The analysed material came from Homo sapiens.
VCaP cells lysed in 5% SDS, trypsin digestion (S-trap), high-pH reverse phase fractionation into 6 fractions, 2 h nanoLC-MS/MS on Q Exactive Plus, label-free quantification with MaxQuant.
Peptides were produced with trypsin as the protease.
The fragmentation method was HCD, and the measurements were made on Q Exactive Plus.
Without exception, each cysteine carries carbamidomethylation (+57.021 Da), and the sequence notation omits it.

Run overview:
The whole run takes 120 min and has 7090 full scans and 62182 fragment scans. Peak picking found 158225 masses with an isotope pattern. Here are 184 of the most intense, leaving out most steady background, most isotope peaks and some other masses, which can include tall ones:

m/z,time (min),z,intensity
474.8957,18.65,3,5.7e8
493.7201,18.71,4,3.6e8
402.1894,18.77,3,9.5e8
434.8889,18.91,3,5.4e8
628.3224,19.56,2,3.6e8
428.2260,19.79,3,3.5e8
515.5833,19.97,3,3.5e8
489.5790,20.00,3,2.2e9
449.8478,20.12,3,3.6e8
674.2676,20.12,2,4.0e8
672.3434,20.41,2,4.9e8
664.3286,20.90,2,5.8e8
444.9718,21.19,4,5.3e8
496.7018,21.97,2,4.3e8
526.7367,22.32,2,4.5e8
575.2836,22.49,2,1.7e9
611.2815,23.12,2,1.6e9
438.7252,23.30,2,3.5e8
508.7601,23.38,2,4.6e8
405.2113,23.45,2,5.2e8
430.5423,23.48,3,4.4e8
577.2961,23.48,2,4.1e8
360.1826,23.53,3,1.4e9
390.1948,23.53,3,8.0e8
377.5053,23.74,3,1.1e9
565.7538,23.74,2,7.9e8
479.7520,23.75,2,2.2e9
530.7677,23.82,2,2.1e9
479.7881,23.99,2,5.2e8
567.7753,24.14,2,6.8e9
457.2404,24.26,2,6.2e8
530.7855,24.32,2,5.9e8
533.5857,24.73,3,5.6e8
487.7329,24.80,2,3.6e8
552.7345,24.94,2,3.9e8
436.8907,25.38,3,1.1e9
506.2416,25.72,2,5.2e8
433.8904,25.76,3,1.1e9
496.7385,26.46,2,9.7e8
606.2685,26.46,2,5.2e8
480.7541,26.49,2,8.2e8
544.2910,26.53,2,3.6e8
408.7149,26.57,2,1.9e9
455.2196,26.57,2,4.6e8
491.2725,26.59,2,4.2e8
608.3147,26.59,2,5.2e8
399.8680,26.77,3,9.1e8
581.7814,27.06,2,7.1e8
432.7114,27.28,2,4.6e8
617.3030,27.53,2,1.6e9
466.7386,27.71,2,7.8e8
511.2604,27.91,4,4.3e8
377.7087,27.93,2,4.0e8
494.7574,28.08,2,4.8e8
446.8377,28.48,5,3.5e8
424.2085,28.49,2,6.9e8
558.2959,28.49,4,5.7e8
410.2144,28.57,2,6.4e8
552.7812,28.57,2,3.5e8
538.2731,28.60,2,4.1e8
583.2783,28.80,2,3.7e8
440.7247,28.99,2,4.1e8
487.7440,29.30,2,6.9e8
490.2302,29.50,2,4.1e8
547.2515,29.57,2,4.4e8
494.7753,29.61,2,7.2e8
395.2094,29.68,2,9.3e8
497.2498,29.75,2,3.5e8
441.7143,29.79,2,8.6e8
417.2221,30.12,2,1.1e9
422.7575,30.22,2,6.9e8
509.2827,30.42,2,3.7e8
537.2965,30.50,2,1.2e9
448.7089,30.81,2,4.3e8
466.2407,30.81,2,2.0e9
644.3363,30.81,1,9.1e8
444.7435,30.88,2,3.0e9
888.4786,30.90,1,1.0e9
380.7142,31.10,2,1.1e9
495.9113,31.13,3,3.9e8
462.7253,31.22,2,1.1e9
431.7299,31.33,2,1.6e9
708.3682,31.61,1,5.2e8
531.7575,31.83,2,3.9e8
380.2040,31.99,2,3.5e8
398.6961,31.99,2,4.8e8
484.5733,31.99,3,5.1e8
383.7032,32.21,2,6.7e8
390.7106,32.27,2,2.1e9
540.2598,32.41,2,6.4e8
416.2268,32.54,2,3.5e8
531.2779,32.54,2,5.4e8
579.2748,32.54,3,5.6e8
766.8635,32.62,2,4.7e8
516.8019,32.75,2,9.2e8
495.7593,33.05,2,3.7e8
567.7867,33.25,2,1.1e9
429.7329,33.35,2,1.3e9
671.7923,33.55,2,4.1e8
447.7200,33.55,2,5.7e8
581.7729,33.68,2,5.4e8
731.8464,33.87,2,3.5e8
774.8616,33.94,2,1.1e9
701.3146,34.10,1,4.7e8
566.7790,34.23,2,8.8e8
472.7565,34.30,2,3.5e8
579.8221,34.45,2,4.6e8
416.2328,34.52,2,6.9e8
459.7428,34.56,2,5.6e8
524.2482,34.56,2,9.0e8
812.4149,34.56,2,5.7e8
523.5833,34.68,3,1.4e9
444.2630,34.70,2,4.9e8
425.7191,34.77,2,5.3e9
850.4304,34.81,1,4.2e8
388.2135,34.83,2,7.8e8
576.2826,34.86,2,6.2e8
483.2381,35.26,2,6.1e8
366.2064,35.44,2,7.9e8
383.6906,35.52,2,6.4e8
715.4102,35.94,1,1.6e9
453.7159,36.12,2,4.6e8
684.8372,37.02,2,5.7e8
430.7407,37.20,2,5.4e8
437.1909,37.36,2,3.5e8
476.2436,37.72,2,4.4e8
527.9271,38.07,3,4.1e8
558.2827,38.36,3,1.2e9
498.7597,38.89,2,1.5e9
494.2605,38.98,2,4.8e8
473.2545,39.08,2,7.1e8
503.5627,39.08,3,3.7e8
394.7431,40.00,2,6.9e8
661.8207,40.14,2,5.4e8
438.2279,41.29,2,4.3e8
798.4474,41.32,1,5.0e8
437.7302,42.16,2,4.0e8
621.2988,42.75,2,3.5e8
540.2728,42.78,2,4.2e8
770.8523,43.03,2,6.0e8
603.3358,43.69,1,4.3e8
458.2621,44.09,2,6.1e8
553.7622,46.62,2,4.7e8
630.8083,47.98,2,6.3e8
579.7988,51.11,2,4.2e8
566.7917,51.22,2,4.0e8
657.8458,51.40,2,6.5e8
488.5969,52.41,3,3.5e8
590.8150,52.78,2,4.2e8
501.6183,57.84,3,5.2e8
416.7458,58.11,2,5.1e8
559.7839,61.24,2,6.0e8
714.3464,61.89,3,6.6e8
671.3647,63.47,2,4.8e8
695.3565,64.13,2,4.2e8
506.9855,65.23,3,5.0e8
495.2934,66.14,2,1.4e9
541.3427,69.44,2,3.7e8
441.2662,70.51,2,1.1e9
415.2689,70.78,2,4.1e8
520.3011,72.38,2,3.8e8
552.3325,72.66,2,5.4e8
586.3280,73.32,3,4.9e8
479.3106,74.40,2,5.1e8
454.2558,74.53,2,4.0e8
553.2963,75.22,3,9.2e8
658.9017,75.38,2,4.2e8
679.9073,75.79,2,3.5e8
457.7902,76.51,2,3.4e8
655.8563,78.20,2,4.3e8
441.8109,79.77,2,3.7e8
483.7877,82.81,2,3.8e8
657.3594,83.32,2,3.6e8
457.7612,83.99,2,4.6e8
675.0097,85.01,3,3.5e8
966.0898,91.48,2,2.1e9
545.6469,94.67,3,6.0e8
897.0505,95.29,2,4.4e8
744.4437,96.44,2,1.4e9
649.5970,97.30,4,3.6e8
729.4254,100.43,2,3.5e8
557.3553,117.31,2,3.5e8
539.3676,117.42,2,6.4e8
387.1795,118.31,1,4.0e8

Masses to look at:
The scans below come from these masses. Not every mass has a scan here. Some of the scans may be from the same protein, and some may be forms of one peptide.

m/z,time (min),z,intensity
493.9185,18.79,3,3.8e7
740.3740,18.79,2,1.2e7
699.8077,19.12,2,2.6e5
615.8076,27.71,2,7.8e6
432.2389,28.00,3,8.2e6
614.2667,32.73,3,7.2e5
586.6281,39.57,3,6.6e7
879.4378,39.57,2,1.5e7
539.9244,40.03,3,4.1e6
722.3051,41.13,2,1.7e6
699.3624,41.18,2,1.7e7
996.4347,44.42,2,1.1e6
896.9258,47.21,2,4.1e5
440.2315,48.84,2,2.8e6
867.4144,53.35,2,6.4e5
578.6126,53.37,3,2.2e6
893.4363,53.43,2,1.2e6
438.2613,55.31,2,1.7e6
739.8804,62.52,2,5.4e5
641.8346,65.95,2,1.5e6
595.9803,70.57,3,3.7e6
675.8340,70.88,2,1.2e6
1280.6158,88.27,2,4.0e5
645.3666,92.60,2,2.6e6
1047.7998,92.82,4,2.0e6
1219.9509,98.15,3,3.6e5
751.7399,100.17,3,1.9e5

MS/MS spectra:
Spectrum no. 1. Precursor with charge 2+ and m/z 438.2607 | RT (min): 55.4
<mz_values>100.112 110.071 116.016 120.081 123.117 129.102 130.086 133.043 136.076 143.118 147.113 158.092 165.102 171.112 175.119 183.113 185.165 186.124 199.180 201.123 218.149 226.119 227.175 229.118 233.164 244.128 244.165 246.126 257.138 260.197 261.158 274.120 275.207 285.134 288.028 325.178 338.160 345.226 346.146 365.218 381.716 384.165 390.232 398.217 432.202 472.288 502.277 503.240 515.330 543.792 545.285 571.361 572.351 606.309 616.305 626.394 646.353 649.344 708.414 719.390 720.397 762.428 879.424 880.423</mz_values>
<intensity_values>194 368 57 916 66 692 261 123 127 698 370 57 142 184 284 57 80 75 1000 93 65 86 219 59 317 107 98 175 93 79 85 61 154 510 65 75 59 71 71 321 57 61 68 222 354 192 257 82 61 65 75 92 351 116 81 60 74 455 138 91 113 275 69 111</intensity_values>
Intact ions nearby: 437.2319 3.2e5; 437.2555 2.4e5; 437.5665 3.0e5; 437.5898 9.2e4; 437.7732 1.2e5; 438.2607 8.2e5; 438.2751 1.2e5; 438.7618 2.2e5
Candidate: ILFHFAK (99%)
Fragment annotation: 110.071 -> immonium H | 120.081 -> immonium F | 129.102 -> y1-H2O | 130.086 -> y1-NH3 | 147.113 -> y1 | 199.180 -> a2 | 201.123 -> y2-NH3 | 218.149 -> y2 | 227.175 -> b2 | 325.178 -> y5^2 | 365.218 -> y3 | 381.716 -> y6^2 | 398.217 -> int. LFH | 432.202 -> int. FHF | 502.277 -> y4 | 503.240 -> int. FHFA | 545.285 -> int. LFHF | 649.344 -> y5 | 762.428 -> y6
Likely interfering peptide: AVLFCLSEDKK (3+), giving 171.112 -> b2 | 275.207 -> y2 | 390.232 -> y3 | 606.309 -> y5 | 719.390 -> y6 | 879.424 -> y7

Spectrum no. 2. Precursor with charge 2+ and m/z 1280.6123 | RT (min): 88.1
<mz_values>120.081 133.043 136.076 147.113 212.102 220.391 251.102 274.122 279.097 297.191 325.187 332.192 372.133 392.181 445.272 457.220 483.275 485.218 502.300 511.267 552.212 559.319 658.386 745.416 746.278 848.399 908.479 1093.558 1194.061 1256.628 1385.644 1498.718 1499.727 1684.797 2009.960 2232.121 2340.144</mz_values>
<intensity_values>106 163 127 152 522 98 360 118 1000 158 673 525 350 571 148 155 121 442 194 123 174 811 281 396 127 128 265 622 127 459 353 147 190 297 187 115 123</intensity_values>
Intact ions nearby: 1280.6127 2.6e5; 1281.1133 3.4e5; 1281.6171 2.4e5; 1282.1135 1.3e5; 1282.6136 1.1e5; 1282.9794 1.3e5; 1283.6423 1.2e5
Candidate: DYICPNIWLEYGQYSVGGIGQK (99%)
Fragment annotation: 133.043 -> immonium C(cam) | 136.076 -> immonium Y | 147.113 -> y1 | 212.102 -> int. PN | 251.102 -> a2 | 274.122 -> int. IC | 279.097 -> b2 | 325.187 -> int. PNI | 332.192 -> y3 | 372.133 -> int. CPN | 392.181 -> b3 | 445.272 -> y4 | 485.218 -> int. ICPN | 502.300 -> y5 | 511.267 -> int. PNIW | 552.212 -> b4 | 559.319 -> y6 | 658.386 -> y7 | 745.416 -> y8 | 746.278 -> b6-NH3 | 908.479 -> y9 | 1093.558 -> y11 | 1256.628 -> y12

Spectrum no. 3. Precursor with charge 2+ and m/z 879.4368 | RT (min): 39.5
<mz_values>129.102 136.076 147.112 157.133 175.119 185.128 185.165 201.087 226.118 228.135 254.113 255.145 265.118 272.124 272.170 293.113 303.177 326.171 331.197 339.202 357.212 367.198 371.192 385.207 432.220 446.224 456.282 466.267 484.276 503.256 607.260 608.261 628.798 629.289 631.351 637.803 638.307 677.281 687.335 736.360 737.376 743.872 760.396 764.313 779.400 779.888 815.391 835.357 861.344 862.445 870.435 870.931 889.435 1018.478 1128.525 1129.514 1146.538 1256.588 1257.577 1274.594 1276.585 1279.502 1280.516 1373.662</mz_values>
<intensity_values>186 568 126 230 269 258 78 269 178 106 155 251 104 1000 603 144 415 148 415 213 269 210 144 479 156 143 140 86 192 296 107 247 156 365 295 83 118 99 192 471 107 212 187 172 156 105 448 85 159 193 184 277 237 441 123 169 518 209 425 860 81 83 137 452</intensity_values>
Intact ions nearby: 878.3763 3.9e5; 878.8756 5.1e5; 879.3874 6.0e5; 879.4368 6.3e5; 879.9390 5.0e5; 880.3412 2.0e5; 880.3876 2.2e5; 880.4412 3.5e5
Candidate: EAALVQQEEEKAEQR (99%)
Fragment annotation: 157.133 -> int. AL-CO | 175.119 -> y1 | 185.128 -> int. AL | 201.087 -> b2 | 228.135 -> int. VQ | 254.113 -> b3-H2O | 272.124 -> b3 | 303.177 -> y2 | 357.212 -> a4 | 367.198 -> b4-H2O | 385.207 -> b4 | 432.220 -> y3 | 456.282 -> a5 | 466.267 -> b5-H2O | 484.276 -> b5 | 503.256 -> y4 | 628.798 -> y10-H2O^2 | 629.289 -> y10-NH3^2 | 631.351 -> y5 | 637.803 -> y10^2 | 638.307 -> y10^2 13C | 687.335 -> y11^2 | 743.872 -> y12^2 | 760.396 -> y6 | 779.400 -> y13^2 | 870.435 -> prec-H2O^2 | 870.931 -> prec-H2O^2 13C | 889.435 -> y7 | 1018.478 -> y8 | 1128.525 -> y9-H2O | 1129.514 -> y9-NH3 | 1146.538 -> y9 | 1256.588 -> y10-H2O | 1257.577 -> y10-NH3 | 1274.594 -> y10 | 1373.662 -> y11

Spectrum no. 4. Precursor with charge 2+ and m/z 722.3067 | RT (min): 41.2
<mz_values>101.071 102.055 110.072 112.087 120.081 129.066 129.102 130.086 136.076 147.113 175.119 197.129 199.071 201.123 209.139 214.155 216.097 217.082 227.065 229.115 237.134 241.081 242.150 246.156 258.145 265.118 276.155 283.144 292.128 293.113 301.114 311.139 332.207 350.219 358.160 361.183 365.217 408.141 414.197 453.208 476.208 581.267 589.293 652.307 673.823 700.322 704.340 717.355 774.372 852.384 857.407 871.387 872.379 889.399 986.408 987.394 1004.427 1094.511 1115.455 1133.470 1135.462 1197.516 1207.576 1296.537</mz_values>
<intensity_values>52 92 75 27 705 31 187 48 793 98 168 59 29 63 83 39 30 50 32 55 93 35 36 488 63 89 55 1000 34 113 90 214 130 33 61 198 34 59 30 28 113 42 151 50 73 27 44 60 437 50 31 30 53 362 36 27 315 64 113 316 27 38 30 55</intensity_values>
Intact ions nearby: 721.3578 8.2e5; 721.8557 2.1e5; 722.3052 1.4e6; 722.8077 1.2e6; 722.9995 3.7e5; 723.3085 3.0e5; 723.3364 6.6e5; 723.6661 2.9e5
Candidate: FYEDN[Deamidated]GQLDDAR (99%)
Fragment annotation: 101.071 -> immonium Q | 102.055 -> immonium E | 112.087 -> immonium R-NH3 | 120.081 -> immonium F | 136.076 -> immonium Y | 175.119 -> y1 | 214.155 -> int. QL-CO | 242.150 -> int. QL | 246.156 -> y2 | 265.118 -> int. YE-CO | 283.144 -> a2 | 293.113 -> int. YE | 301.114 -> int. N[Deamidated]GQ | 311.139 -> b2 | 361.183 -> y3 | 408.141 -> int. YED | 414.197 -> int. N[Deamidated]GQL | 476.208 -> y4 | 589.293 -> y5 | 700.322 -> y6-NH3 | 717.355 -> y6 | 774.372 -> y7 | 871.387 -> y8-H2O | 872.379 -> y8-NH3 | 889.399 -> y8 | 986.408 -> y9-H2O | 987.394 -> y9-NH3 | 1004.427 -> y9 | 1115.455 -> y10-H2O | 1133.470 -> y10 | 1296.537 -> y11

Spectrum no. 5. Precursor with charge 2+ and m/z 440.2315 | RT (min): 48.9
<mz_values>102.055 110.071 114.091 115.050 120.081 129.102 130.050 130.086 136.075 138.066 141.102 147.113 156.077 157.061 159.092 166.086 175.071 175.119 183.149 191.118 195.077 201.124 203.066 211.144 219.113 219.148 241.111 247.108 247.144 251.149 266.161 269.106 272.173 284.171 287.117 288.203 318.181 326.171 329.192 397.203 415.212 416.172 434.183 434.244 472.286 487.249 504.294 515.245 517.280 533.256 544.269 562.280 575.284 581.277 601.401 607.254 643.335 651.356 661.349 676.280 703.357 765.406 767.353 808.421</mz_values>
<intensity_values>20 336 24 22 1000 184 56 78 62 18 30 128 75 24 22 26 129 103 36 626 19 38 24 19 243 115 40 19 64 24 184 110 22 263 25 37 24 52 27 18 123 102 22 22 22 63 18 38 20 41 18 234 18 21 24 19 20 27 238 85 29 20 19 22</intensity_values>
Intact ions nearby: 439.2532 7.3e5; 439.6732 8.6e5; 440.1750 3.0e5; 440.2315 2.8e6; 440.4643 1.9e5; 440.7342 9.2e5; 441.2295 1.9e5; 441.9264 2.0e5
Candidate: AFVFMHK (99%)
Fragment annotation: 110.071 -> immonium H | 120.081 -> immonium F | 129.102 -> y1-H2O | 130.086 -> y1-NH3 | 147.113 -> y1 | 191.118 -> a2 | 219.113 -> b2 | 219.148 -> int. FV-CO | 241.111 -> int. MH-CO | 247.144 -> int. FV | 266.161 -> y2-H2O | 269.106 -> int. MH | 284.171 -> y2 | 318.181 -> b3 | 397.203 -> y3-H2O | 415.212 -> y3 | 416.172 -> int. FMH | 515.245 -> int. VFMH | 544.269 -> y4-H2O | 562.280 -> y4 | 661.349 -> y5 | 808.421 -> y6

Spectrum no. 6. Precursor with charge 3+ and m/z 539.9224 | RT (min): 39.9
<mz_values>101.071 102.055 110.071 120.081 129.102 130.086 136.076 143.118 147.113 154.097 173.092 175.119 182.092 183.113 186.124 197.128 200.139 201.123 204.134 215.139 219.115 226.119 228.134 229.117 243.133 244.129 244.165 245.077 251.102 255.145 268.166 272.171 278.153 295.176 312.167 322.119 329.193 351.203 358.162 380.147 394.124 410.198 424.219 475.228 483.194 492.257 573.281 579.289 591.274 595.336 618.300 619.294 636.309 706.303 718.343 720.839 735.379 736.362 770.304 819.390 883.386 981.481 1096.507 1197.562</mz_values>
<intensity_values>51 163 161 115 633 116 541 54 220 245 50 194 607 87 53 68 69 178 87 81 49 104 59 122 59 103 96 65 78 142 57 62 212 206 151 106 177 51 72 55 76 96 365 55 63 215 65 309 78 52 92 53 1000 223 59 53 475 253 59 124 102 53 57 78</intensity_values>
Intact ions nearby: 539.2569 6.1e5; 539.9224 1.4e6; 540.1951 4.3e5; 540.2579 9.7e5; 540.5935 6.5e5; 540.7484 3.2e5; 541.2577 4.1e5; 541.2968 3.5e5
Candidate: IDKTDYM[Oxidation]VGSYGPR (99%)
Fragment annotation: 136.076 -> immonium Y | 175.119 -> y1 | 201.123 -> a2 | 229.117 -> b2 | 244.129 -> int. DK | 251.102 -> int. SY | 255.145 -> y2-NH3 | 272.171 -> y2 | 312.167 -> y3-NH3 | 329.193 -> y3 | 380.147 -> int. TDY | 475.228 -> y4-NH3 | 492.257 -> y4 | 579.289 -> y5 | 618.300 -> y6-H2O | 636.309 -> y6 | 718.343 -> b6-H2O | 735.379 -> y7 | 819.390 -> b7-CH4SO | 883.386 -> b7 | 981.481 -> y9-CH4SO | 1096.507 -> y10-CH4SO

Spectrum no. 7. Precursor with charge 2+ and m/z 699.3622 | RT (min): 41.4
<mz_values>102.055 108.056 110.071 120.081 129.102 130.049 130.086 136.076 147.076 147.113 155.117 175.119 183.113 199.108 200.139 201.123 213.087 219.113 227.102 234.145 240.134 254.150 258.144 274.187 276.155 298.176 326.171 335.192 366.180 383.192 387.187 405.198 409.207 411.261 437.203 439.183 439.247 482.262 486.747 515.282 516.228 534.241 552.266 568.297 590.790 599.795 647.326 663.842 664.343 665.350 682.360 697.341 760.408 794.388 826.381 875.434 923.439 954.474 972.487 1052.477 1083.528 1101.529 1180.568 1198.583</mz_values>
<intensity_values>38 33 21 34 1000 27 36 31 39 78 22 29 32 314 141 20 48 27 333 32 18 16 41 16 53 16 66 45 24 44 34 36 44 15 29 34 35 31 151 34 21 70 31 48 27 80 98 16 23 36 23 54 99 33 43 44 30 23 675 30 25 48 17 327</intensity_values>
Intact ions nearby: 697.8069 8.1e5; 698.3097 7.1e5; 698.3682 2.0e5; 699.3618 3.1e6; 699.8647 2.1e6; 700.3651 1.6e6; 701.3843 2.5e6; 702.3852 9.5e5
Candidate: AKPEPDILEEEK (99%)
Fragment annotation: 102.055 -> immonium E | 129.102 -> y1-H2O | 130.086 -> y1-NH3 | 147.113 -> y1 | 183.113 -> b2-NH3 | 199.108 -> int. PE-CO | 200.139 -> b2 | 213.087 -> int. PD | 227.102 -> int. PE | 258.144 -> y2-H2O | 276.155 -> y2 | 326.171 -> int. PDI | 387.187 -> y3-H2O | 405.198 -> y3 | 409.207 -> b4-NH3 | 439.183 -> int. PEPD | 486.747 -> y8^2 | 516.228 -> y4-H2O | 534.241 -> y4 | 552.266 -> int. PEPDI | 568.297 -> int. PDILE | 590.790 -> y10-H2O^2 | 599.795 -> y10^2 | 647.326 -> y5 | 663.842 -> y11^2 | 664.343 -> y11^2 13C | 665.350 -> int. PEPDIL | 697.341 -> int. PDILEE | 760.408 -> y6 | 875.434 -> y7 | 954.474 -> y8-H2O | 972.487 -> y8 | 1083.528 -> y9-H2O | 1101.529 -> y9 | 1180.568 -> y10-H2O | 1198.583 -> y10

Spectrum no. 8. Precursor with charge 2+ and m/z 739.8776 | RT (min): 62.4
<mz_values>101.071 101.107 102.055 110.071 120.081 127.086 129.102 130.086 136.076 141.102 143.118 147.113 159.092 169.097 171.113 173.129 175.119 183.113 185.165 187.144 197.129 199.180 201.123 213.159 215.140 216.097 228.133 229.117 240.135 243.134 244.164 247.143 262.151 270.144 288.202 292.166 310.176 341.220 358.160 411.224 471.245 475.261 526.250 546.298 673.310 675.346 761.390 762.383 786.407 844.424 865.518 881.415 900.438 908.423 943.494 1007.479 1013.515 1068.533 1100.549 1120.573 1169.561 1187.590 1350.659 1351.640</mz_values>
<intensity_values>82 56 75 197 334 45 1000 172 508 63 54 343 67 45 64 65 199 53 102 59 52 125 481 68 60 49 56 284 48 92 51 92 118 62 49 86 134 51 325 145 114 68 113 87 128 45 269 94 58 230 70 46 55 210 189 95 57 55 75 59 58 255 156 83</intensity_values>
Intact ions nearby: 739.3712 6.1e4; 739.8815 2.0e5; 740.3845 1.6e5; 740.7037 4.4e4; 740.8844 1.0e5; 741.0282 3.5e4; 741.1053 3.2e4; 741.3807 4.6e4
Candidate: KYSSLNLFDTYK (99%)
Fragment annotation: 101.107 -> a1 | 120.081 -> immonium F | 129.102 -> y1-H2O | 130.086 -> y1-NH3 | 136.076 -> immonium Y | 147.113 -> y1 | 292.166 -> b2 | 310.176 -> y2 | 341.220 -> int. LNL | 411.224 -> y3 | 526.250 -> y4 | 673.310 -> y5 | 675.346 -> b6-H2O | 786.407 -> y6 | 900.438 -> y7 | 1013.515 -> y8 | 1068.533 -> b9 | 1100.549 -> y9 | 1169.561 -> b10 | 1187.590 -> y10 | 1350.659 -> y11

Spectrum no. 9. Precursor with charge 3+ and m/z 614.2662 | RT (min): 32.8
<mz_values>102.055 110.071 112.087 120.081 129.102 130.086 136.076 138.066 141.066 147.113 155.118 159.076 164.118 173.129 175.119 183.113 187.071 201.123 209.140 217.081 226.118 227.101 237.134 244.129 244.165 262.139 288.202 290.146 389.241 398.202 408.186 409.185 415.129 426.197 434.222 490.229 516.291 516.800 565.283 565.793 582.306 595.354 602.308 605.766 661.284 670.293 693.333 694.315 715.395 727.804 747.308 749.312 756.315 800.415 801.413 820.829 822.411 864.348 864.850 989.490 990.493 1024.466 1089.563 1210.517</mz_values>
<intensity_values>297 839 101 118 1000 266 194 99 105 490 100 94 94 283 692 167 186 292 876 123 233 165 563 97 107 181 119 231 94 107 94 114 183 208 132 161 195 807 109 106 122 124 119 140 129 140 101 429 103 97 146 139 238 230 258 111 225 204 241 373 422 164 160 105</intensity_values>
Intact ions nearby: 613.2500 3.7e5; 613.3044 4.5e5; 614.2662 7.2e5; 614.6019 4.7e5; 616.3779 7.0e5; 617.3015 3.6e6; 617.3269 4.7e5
Candidate: LSEGDEGESDKGFAEDR (99%)
Fragment annotation: 102.055 -> immonium E | 112.087 -> immonium R-NH3 | 120.081 -> immonium F | 173.129 -> a2 | 175.119 -> y1 | 183.113 -> b2-H2O | 201.123 -> b2 | 290.146 -> y2 | 490.229 -> y4 | 605.766 -> y11^2 | 661.284 -> y12-H2O^2 | 670.293 -> y12^2 | 694.315 -> y6 | 727.804 -> y13^2 | 747.308 -> y14-H2O^2 | 756.315 -> y14^2 | 820.829 -> y15^2 | 822.411 -> y7 | 864.348 -> y16^2 | 864.850 -> y16^2 13C | 1024.466 -> y9 | 1210.517 -> y11
Likely interfering peptide: HVGDLGNVTADK (2+), giving 147.113 -> y1 | 237.134 -> b2 | 262.139 -> y2 | 409.185 -> b4 | 434.222 -> y4 | 693.333 -> b7 | 989.490 -> y10

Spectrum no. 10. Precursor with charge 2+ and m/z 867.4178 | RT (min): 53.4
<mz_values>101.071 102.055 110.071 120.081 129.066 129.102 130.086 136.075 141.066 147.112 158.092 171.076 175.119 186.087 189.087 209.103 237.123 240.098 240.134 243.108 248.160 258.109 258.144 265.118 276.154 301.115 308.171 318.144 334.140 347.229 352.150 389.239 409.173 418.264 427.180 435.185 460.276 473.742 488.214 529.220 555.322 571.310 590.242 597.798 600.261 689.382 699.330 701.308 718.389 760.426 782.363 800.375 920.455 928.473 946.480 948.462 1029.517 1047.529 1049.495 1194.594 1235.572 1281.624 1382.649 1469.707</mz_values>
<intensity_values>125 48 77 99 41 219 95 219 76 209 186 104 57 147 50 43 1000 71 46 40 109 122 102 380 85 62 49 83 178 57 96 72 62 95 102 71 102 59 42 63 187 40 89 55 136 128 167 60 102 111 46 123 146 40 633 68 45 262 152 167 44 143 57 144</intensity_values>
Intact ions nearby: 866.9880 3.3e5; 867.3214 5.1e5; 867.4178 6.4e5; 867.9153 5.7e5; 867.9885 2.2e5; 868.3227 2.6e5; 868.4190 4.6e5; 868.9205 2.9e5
Candidate: TYSTSFTPMYHAVTK (99%)
Fragment annotation: 110.071 -> immonium H | 120.081 -> immonium F | 129.102 -> y1-H2O | 130.086 -> y1-NH3 | 136.075 -> immonium Y | 147.112 -> y1 | 171.076 -> int. ST-H2O | 189.087 -> int. ST | 209.103 -> int. HA | 237.123 -> a2 | 248.160 -> y2 | 265.118 -> b2 | 308.171 -> int. HAV | 334.140 -> b3-H2O | 347.229 -> y3 | 352.150 -> b3 | 418.264 -> y4 | 435.185 -> b4-H2O | 473.742 -> y8^2 | 529.220 -> int. PMYH | 555.322 -> y5 | 597.798 -> y10^2 | 600.261 -> int. PMYHA | 699.330 -> int. PMYHAV | 718.389 -> y6 | 928.473 -> y8-H2O | 946.480 -> y8 | 1029.517 -> y9-H2O | 1047.529 -> y9 | 1194.594 -> y10 | 1281.624 -> y11 | 1469.707 -> y13

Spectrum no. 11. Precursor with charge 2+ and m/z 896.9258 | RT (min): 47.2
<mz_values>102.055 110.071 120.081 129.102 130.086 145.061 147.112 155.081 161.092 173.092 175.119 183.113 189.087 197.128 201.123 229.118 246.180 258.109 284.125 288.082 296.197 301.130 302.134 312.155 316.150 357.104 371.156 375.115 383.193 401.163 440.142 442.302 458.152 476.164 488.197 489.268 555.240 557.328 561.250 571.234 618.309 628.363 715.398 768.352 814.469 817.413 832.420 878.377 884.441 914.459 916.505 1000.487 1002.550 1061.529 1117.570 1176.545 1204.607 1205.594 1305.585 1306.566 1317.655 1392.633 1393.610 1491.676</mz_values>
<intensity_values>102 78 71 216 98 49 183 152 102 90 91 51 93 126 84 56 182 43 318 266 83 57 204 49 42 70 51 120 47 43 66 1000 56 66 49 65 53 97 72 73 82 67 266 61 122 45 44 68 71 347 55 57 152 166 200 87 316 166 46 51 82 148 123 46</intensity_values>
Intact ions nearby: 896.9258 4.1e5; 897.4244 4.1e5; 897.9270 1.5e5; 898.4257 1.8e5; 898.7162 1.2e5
Candidate: ATEVSEDFPAQEENVK (90%)
Fragment annotation: 102.055 -> immonium E | 120.081 -> immonium F | 129.102 -> y1-H2O | 130.086 -> y1-NH3 | 147.112 -> y1 | 155.081 -> b2-H2O | 173.092 -> b2 | 246.180 -> y2 | 284.125 -> b3-H2O | 302.134 -> b3 | 316.150 -> int. EVS | 383.193 -> b4-H2O | 489.268 -> y4 | 555.240 -> int. PAQEE | 618.309 -> y5 | 817.413 -> y7 | 914.459 -> y8 | 1061.529 -> y9 | 1176.545 -> y10 | 1305.585 -> y11 | 1392.633 -> y12 | 1491.676 -> y13

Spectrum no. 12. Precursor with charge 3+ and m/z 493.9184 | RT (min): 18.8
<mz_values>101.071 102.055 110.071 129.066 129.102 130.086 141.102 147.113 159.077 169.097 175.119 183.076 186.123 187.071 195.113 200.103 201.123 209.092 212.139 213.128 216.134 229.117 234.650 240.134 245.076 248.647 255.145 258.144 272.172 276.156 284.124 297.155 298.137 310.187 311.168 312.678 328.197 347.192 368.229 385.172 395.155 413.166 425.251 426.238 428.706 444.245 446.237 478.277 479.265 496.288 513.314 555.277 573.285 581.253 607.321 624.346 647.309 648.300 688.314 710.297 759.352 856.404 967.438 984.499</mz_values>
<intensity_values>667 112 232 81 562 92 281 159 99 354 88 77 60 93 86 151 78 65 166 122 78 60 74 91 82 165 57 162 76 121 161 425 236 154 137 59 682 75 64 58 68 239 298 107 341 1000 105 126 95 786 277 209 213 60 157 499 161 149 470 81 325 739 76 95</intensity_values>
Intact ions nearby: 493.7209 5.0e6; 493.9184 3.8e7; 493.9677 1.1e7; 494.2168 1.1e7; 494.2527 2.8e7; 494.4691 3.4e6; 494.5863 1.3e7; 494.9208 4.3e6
Candidate: KAQPAQPADEPAEK (99%)
Fragment annotation: 101.071 -> immonium Q | 102.055 -> immonium E | 129.102 -> y1-H2O | 130.086 -> y1-NH3 | 141.102 -> int. PA-CO | 147.113 -> y1 | 159.077 -> int. AD-CO | 169.097 -> int. PA | 187.071 -> int. AD | 200.103 -> int. AQ | 213.128 -> b4^2 | 240.134 -> b5-NH3^2 | 245.076 -> int. DE | 248.647 -> b5^2 | 258.144 -> y2-H2O | 276.156 -> y2 | 284.124 -> int. PAD | 297.155 -> int. AQP | 310.187 -> b3-H2O | 311.168 -> b3-NH3 | 312.678 -> b6^2 | 328.197 -> b3 | 347.192 -> y3 | 413.166 -> int. PADE | 425.251 -> b4 | 426.238 -> y4-H2O | 428.706 -> y8^2 | 444.245 -> y4 | 478.277 -> b5-H2O | 479.265 -> b5-NH3 | 496.288 -> b5 | 555.277 -> y5-H2O | 573.285 -> y5 | 581.253 -> int. PADEPA | 607.321 -> b6-NH3 | 624.346 -> b6 | 688.314 -> y6 | 759.352 -> y7 | 856.404 -> y8 | 967.438 -> y9-NH3

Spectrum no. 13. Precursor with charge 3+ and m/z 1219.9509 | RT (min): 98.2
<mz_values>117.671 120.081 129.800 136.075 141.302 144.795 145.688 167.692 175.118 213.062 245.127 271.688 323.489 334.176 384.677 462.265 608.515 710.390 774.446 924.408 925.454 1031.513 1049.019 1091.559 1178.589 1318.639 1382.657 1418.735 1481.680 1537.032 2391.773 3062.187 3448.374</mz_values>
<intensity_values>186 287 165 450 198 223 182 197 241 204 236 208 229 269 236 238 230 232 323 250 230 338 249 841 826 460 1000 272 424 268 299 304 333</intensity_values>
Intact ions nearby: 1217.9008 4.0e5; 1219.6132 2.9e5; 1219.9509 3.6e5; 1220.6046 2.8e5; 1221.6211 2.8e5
Candidate: LRDLLYAQGLGDITDMTNALVGM[Oxidation]SPSSSLSALSSR selected as M+2 (60%)
Fragment annotation: 136.075 -> immonium Y | 175.118 -> y1 | 462.265 -> y4 | 774.446 -> b6 | 1031.513 -> b19^2 | 1091.559 -> y11 | 1178.589 -> y12 | 1382.657 -> y14

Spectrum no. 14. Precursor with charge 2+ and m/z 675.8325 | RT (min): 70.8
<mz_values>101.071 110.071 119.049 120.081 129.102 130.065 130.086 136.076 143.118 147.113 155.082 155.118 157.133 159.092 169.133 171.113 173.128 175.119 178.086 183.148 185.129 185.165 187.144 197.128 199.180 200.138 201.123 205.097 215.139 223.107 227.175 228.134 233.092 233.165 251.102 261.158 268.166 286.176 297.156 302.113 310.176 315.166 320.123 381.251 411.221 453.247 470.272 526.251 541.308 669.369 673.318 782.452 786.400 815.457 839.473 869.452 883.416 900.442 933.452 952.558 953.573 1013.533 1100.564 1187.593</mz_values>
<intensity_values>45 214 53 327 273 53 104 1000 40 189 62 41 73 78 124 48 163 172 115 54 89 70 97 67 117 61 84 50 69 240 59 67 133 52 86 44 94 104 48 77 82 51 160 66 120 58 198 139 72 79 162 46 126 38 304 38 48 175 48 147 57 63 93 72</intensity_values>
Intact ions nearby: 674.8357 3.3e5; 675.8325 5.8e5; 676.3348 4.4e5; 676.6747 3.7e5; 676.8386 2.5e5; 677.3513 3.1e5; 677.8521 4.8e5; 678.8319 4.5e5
Relative to scan 8, this peptide measures about 128.09 Da lighter. Recurring here: scan 8's y3, y4, y5, y6, y7, y8, y9 and y10.
Candidate: YSSLNLFDTYK (99%)
Fragment annotation: 120.081 -> immonium F | 129.102 -> y1-H2O | 130.086 -> y1-NH3 | 136.076 -> immonium Y | 147.113 -> y1 | 173.128 -> int. SL-CO | 200.138 -> int. LN-CO | 201.123 -> int. SL | 223.107 -> a2 | 228.134 -> int. LN | 233.092 -> b2-H2O | 233.165 -> int. LF-CO | 251.102 -> b2 | 261.158 -> int. LF | 297.156 -> int. SLN-H2O | 310.176 -> y2 | 315.166 -> int. SLN | 320.123 -> b3-H2O | 411.221 -> y3 | 526.251 -> y4 | 673.318 -> y5 | 786.400 -> y6 | 883.416 -> y7-NH3 | 900.442 -> y7 | 1013.533 -> y8 | 1100.564 -> y9 | 1187.593 -> y10

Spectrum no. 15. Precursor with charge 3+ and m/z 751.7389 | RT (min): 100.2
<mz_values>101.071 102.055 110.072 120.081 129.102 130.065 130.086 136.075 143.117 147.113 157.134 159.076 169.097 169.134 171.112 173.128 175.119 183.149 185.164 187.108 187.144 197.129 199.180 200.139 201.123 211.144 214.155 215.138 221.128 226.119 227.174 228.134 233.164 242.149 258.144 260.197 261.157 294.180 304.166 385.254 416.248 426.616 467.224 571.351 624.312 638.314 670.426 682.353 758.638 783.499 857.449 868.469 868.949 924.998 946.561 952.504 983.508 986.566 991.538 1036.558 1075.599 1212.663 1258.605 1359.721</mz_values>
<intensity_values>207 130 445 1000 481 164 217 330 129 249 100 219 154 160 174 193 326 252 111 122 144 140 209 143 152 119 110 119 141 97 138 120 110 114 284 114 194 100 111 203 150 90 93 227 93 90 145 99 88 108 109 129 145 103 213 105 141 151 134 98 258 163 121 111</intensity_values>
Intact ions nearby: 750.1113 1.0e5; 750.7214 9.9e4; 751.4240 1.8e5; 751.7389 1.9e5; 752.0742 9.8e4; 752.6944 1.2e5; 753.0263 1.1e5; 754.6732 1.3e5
Candidate: TGVFLASAFFHEYLVSVPLR (99%)
Fragment annotation: 102.055 -> immonium E | 110.072 -> immonium H | 120.081 -> immonium F | 136.075 -> immonium Y | 159.076 -> b2 | 175.119 -> y1 | 258.144 -> b3 | 304.166 -> int. GVF | 385.254 -> y3 | 571.351 -> y5 | 670.426 -> y6 | 783.499 -> y7 | 868.469 -> y15^2 | 924.998 -> y16^2 | 946.561 -> y8 | 983.508 -> b18^2 | 1075.599 -> y9 | 1212.663 -> y10 | 1359.721 -> y11

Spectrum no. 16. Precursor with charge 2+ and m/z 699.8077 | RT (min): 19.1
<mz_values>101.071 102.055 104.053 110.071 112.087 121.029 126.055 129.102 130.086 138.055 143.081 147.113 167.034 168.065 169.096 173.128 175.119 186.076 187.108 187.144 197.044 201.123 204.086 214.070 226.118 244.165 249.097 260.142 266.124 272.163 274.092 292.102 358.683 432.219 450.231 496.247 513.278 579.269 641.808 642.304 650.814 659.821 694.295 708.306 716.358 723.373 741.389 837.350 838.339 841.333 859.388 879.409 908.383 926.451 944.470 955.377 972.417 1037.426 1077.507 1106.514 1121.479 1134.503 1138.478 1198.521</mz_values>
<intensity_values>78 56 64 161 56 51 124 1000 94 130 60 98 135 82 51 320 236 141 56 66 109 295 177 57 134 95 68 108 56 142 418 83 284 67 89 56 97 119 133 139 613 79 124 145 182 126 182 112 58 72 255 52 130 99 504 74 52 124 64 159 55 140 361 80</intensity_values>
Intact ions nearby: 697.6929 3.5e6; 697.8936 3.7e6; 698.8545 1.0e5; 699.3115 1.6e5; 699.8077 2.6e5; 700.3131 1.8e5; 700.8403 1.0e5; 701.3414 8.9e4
Candidate: TVAATNM[Oxidation]N[Deamidated]ETSSR (95%)
Fragment annotation: 102.055 -> immonium E | 104.053 -> immonium M | 112.087 -> immonium R-NH3 | 173.128 -> a2 | 175.119 -> y1 | 201.123 -> b2 | 244.165 -> a3 | 272.163 -> b3 | 432.219 -> y4-H2O | 450.231 -> y4 | 579.269 -> y5 | 694.295 -> y6 | 841.333 -> y7 | 955.377 -> y8 | 1134.503 -> y11-CH4SO

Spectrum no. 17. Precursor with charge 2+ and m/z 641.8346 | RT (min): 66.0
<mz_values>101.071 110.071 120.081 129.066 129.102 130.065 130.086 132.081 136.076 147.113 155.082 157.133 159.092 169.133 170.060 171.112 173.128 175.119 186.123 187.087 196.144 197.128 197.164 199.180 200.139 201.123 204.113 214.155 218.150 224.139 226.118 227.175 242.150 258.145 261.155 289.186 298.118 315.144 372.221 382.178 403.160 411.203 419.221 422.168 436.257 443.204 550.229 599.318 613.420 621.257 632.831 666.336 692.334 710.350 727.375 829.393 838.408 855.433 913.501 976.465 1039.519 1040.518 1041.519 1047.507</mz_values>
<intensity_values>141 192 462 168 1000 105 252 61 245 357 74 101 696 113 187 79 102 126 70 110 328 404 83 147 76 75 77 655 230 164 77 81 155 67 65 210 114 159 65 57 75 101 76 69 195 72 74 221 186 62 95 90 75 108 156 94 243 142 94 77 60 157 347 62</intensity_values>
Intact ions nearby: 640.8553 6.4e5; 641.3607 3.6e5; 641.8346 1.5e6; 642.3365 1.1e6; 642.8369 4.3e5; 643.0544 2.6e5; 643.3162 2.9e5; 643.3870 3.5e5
Candidate: QIWQQYFAAK (99%)
Fragment annotation: 101.071 -> a1 | 120.081 -> immonium F | 129.102 -> y1-H2O | 130.086 -> y1-NH3 | 136.076 -> immonium Y | 147.113 -> y1 | 159.092 -> immonium W | 200.139 -> y2-H2O | 201.123 -> y2-NH3 | 214.155 -> a2 | 218.150 -> y2 | 224.139 -> b2-H2O | 242.150 -> b2 | 289.186 -> y3 | 315.144 -> int. WQ | 382.178 -> int. YFA | 411.203 -> b3-NH3 | 436.257 -> y4 | 443.204 -> int. WQQ | 599.318 -> y5 | 632.831 -> prec-H2O^2 | 666.336 -> b5-H2O | 710.350 -> y6-NH3 | 727.375 -> y6 | 829.393 -> b6-H2O | 838.408 -> y7-NH3 | 855.433 -> y7 | 976.465 -> b7-H2O | 1041.519 -> y8 | 1047.507 -> b8-H2O

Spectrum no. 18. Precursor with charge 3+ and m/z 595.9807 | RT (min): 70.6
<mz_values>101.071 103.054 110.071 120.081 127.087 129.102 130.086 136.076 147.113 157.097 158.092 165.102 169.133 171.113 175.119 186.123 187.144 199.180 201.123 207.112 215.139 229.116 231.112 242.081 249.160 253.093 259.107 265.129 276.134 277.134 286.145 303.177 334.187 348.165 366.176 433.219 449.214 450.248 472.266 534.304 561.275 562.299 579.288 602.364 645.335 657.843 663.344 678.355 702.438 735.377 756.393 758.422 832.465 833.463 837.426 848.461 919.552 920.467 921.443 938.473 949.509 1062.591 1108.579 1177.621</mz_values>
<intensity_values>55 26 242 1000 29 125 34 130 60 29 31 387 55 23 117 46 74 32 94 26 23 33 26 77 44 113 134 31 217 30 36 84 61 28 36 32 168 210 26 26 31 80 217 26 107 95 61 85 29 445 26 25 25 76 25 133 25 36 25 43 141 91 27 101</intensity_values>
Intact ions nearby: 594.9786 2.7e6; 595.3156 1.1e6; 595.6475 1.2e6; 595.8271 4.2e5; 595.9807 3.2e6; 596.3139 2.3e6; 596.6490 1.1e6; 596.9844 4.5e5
Candidate: FQPVHDLTIGVEFGAR (99%)
Fragment annotation: 101.071 -> immonium Q | 110.071 -> immonium H | 120.081 -> immonium F | 129.102 -> int. GV-CO | 157.097 -> int. GV | 158.092 -> y1-NH3 | 171.113 -> int. IG | 175.119 -> y1 | 187.144 -> int. LT-CO | 201.123 -> int. DL-CO | 215.139 -> int. LT | 229.116 -> int. DL | 253.093 -> int. HD | 259.107 -> b2-NH3 | 276.134 -> b2 | 303.177 -> y3 | 334.187 -> int. PVH | 366.176 -> int. HDL | 433.219 -> y4-NH3 | 449.214 -> int. PVHD | 450.248 -> y4 | 561.275 -> y5-H2O | 562.299 -> int. PVHDL | 579.288 -> y5 | 657.843 -> y12^2 | 663.344 -> int. PVHDLT | 678.355 -> y6 | 735.377 -> y7 | 837.426 -> b7 | 848.461 -> y8 | 920.467 -> b8-H2O | 921.443 -> b8-NH3 | 938.473 -> b8 | 949.509 -> y9 | 1062.591 -> y10 | 1108.579 -> b10 | 1177.621 -> y11

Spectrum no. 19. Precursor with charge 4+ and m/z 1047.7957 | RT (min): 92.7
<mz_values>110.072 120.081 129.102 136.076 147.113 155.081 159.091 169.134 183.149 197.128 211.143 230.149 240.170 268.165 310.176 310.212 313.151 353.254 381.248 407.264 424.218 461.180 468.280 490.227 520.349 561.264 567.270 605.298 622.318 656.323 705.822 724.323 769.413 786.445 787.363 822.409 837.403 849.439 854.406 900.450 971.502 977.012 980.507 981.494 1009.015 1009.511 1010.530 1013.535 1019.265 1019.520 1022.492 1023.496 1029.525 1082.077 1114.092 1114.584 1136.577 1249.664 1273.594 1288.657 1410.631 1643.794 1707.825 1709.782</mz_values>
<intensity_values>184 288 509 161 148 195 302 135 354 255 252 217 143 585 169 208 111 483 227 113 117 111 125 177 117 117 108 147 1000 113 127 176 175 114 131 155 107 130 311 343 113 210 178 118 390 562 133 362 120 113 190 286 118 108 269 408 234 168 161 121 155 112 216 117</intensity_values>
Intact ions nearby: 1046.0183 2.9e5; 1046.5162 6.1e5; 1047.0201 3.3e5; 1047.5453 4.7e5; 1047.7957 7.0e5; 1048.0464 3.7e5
Candidate: none found

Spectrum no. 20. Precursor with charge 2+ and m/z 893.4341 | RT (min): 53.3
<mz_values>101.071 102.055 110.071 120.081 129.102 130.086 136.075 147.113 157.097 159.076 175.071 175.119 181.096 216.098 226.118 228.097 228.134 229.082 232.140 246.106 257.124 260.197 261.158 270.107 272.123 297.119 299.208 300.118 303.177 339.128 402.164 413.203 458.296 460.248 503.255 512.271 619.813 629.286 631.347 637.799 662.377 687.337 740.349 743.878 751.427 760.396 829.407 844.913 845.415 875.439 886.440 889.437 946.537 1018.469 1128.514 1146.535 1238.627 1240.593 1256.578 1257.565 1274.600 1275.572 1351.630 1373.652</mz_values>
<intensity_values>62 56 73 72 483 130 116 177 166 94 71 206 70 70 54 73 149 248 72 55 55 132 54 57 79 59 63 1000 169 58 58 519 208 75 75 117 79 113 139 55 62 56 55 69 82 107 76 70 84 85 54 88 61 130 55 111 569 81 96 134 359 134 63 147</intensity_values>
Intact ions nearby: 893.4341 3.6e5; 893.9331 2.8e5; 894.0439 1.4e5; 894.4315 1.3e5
Against scan 3, this peptide measures about 27.99 Da heavier. Recurring here: that scan's y7, y8, y9, y10, y10^2, y11, y11^2 and y12^2. Shifted by that mass: scan 3's b2 to 229.082, b3 to 300.118, b4 to 413.203, b5 to 512.271.
Candidate: [Formyl]-EAALVQQEEEKAEQR (90%)
Fragment annotation: 101.071 -> immonium Q | 102.055 -> immonium E | 175.119 -> y1 | 228.134 -> int. VQ | 229.082 -> b2 | 257.124 -> int. QQ | 272.123 -> a3 | 300.118 -> b3 | 303.177 -> y2 | 413.203 -> b4 | 503.255 -> y4 | 512.271 -> b5 | 629.286 -> y10-NH3^2 | 631.347 -> y5 | 637.799 -> y10^2 | 687.337 -> y11^2 | 743.878 -> y12^2 | 760.396 -> y6 | 889.437 -> y7 | 1018.469 -> y8 | 1146.535 -> y9 | 1256.578 -> y10-H2O | 1257.565 -> y10-NH3 | 1274.600 -> y10 | 1373.652 -> y11

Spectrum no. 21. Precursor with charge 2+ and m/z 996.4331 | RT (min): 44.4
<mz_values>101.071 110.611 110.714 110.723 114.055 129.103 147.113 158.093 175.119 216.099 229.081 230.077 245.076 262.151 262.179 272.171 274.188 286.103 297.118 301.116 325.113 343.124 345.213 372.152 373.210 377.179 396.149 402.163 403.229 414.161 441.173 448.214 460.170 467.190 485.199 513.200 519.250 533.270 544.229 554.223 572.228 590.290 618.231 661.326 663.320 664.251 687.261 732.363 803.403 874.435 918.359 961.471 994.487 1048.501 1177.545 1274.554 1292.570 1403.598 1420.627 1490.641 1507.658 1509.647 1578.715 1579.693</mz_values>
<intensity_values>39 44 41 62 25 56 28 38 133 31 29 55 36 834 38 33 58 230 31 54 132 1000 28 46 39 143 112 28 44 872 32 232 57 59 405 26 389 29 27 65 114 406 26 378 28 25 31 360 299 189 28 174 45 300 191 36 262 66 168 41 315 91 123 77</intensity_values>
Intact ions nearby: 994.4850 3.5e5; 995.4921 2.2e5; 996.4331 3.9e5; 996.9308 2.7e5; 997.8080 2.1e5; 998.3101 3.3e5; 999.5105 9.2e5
Candidate: [Acetyl]-ADGGAASQDESSAAAAAAADSR (99%)
Fragment annotation: 101.071 -> immonium Q | 114.055 -> b1 | 158.093 -> y1-NH3 | 175.119 -> y1 | 216.099 -> int. SQ | 229.081 -> b2 | 230.077 -> int. DGG | 245.076 -> int. DE | 262.151 -> y2 | 286.103 -> b3 | 301.116 -> int. DGGA | 325.113 -> b4-H2O | 343.124 -> b4 | 377.179 -> y3 | 396.149 -> b5-H2O | 402.163 -> int. ASQD | 414.161 -> b5 | 448.214 -> y4 | 460.170 -> int. SQDE | 467.190 -> b6-H2O | 485.199 -> b6 | 519.250 -> y5 | 554.223 -> b7-H2O | 572.228 -> b7 | 590.290 -> y6 | 661.326 -> y7 | 732.363 -> y8 | 803.403 -> y9 | 874.435 -> y10 | 961.471 -> y11 | 1048.501 -> y12 | 1177.545 -> y13 | 1274.554 -> y14-H2O | 1292.570 -> y14 | 1403.598 -> y15-NH3 | 1420.627 -> y15 | 1490.641 -> y16-NH3 | 1507.658 -> y16

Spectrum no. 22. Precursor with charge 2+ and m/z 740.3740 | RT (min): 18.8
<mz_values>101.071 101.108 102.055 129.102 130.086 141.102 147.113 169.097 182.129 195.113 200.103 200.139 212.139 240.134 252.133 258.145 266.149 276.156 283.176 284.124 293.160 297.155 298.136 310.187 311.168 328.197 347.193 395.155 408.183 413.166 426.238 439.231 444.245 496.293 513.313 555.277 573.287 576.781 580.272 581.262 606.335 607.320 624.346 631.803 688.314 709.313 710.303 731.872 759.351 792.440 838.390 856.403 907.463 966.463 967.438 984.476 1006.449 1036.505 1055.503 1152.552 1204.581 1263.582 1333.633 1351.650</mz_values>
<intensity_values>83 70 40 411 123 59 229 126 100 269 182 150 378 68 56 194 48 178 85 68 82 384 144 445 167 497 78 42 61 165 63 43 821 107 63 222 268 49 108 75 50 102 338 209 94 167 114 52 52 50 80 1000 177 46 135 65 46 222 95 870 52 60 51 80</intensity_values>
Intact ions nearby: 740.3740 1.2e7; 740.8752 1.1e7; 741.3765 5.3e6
The same neutral mass as scan 12, at another charge and at about the same time. The peaks in common include that scan's y1, y2, y3, y4, y5, y6, y7 and y8.
Candidate: KAQPAQPADEPAEK (99%)
Fragment annotation: 101.071 -> immonium Q | 101.108 -> a1 | 102.055 -> immonium E | 129.102 -> y1-H2O | 130.086 -> y1-NH3 | 141.102 -> int. PA-CO | 147.113 -> y1 | 169.097 -> int. PA | 182.129 -> b2-H2O | 200.103 -> int. AQ | 200.139 -> b2 | 258.145 -> y2-H2O | 276.156 -> y2 | 284.124 -> int. PAD | 297.155 -> int. AQP | 310.187 -> b3-H2O | 311.168 -> b3-NH3 | 328.197 -> b3 | 347.193 -> y3 | 413.166 -> int. PADE | 426.238 -> y4-H2O | 444.245 -> y4 | 496.293 -> b5 | 555.277 -> y5-H2O | 573.287 -> y5 | 576.781 -> y11^2 | 580.272 -> int. PAQPAD | 606.335 -> b6-H2O | 607.320 -> b6-NH3 | 624.346 -> b6 | 631.803 -> y12-H2O^2 | 688.314 -> y6 | 759.351 -> y7 | 792.440 -> b8 | 838.390 -> y8-H2O | 856.403 -> y8 | 907.463 -> b9 | 967.438 -> y9-NH3 | 1036.505 -> b10 | 1055.503 -> y10 | 1152.552 -> y11 | 1263.582 -> y12-NH3 | 1333.633 -> b13 | 1351.650 -> y13

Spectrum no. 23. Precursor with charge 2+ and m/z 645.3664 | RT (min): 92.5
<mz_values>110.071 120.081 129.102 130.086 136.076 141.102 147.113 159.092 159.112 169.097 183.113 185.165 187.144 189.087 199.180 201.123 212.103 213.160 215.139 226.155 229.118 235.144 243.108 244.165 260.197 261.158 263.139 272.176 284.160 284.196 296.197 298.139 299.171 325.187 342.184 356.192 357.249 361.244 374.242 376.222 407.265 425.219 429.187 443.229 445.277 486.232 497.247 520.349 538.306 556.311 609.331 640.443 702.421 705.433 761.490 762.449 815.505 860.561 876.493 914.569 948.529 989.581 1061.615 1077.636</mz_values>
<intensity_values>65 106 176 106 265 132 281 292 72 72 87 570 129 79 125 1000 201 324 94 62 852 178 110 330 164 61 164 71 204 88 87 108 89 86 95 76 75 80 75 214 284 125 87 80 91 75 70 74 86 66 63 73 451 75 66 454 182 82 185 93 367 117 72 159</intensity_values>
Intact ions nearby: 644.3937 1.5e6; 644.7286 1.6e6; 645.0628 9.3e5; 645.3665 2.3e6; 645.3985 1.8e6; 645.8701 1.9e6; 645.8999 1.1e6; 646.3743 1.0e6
Candidate: DLLWGNAIFLK (99%)
Fragment annotation: 120.081 -> immonium F | 129.102 -> y1-H2O | 130.086 -> y1-NH3 | 147.113 -> y1 | 159.092 -> immonium W | 201.123 -> a2 | 229.118 -> b2 | 243.108 -> int. GNA | 260.197 -> y2 | 296.197 -> y5^2 | 299.171 -> int. NAI | 356.192 -> int. GNAI | 374.242 -> int. IFL | 407.265 -> y3 | 429.187 -> int. WGNA | 520.349 -> y4 | 705.433 -> y6 | 762.449 -> y7 | 948.529 -> y8 | 1061.615 -> y9

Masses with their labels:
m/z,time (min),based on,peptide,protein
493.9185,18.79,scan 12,KAQPAQPADEPAEK,PSMA1
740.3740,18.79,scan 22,KAQPAQPADEPAEK,PSMA1
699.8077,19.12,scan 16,TVAATNM[Oxidation]N[Deamidated]ETSSR,KIF1A (or a close relative)
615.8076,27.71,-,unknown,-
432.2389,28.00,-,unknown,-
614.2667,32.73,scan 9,LSEGDEGESDKGFAEDR,FNIP2
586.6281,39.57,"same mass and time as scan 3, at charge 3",EAALVQQEEEKAEQR,SART3
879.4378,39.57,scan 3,EAALVQQEEEKAEQR,SART3
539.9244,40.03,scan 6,IDKTDYM[Oxidation]VGSYGPR,ARHGDIA
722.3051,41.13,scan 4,FYEDN[Deamidated]GQLDDAR,XAB2
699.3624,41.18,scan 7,AKPEPDILEEEK,TMEM192
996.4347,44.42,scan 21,[Acetyl]-ADGGAASQDESSAAAAAAADSR,POU2F1
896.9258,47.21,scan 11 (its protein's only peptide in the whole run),ATEVSEDFPAQEENVK,DPY19L3 (rests on one peptide)
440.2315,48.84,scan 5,AFVFMHK,XAB2
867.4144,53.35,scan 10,TYSTSFTPMYHAVTK,GSR
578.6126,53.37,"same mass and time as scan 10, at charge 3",TYSTSFTPMYHAVTK,GSR
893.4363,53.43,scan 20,[Formyl]-EAALVQQEEEKAEQR,SART3
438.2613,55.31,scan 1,ILFHFAK,GGA3
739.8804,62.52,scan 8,KYSSLNLFDTYK,PRRC2A
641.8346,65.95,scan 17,QIWQQYFAAK,ATPAF1
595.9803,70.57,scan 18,FQPVHDLTIGVEFGAR,RAB2A (or a close relative)
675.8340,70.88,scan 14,YSSLNLFDTYK,PRRC2A
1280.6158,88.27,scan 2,DYICPNIWLEYGQYSVGGIGQK,SART3
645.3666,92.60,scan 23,DLLWGNAIFLK,KIF1A
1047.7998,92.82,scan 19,unknown,-
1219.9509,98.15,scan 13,LRDLLYAQGLGDITDMTNALVGM[Oxidation]SPSSSLSALSSR selected as M+2 (uncertain),"KIF1A, if the peptide is right"
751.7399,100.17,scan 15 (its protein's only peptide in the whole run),TGVFLASAFFHEYLVSVPLR,DGAT1 (rests on one peptide)

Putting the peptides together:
- Scans 2, 3 and 20: 2 peptides of Spliceosome associated factor 3, U4/U6 recycling protein (SART3, Q15020). These scans cover residues 179-200 and 587-601 of its 963 residues.
- Scans 4 and 5: 2 peptides of Pre-mRNA-splicing factor SYF1 (XAB2, Q9HCS7). These scans cover residues 102-108 and 404-415 of its 855 residues.
- Scans 8 and 14: 2 peptides of Protein PRRC2A (PRRC2A, P48634). These scans cover residues 16-27 of its 2157 residues.
- Scans 16 and 23: 2 peptides of Kinesin-like protein KIF1A (KIF1A, Q12756). These scans cover residues 204-216 and 724-734 of its 1690 residues. 1 of the peptides could also come from a close relative. Scan 13 may belong here too.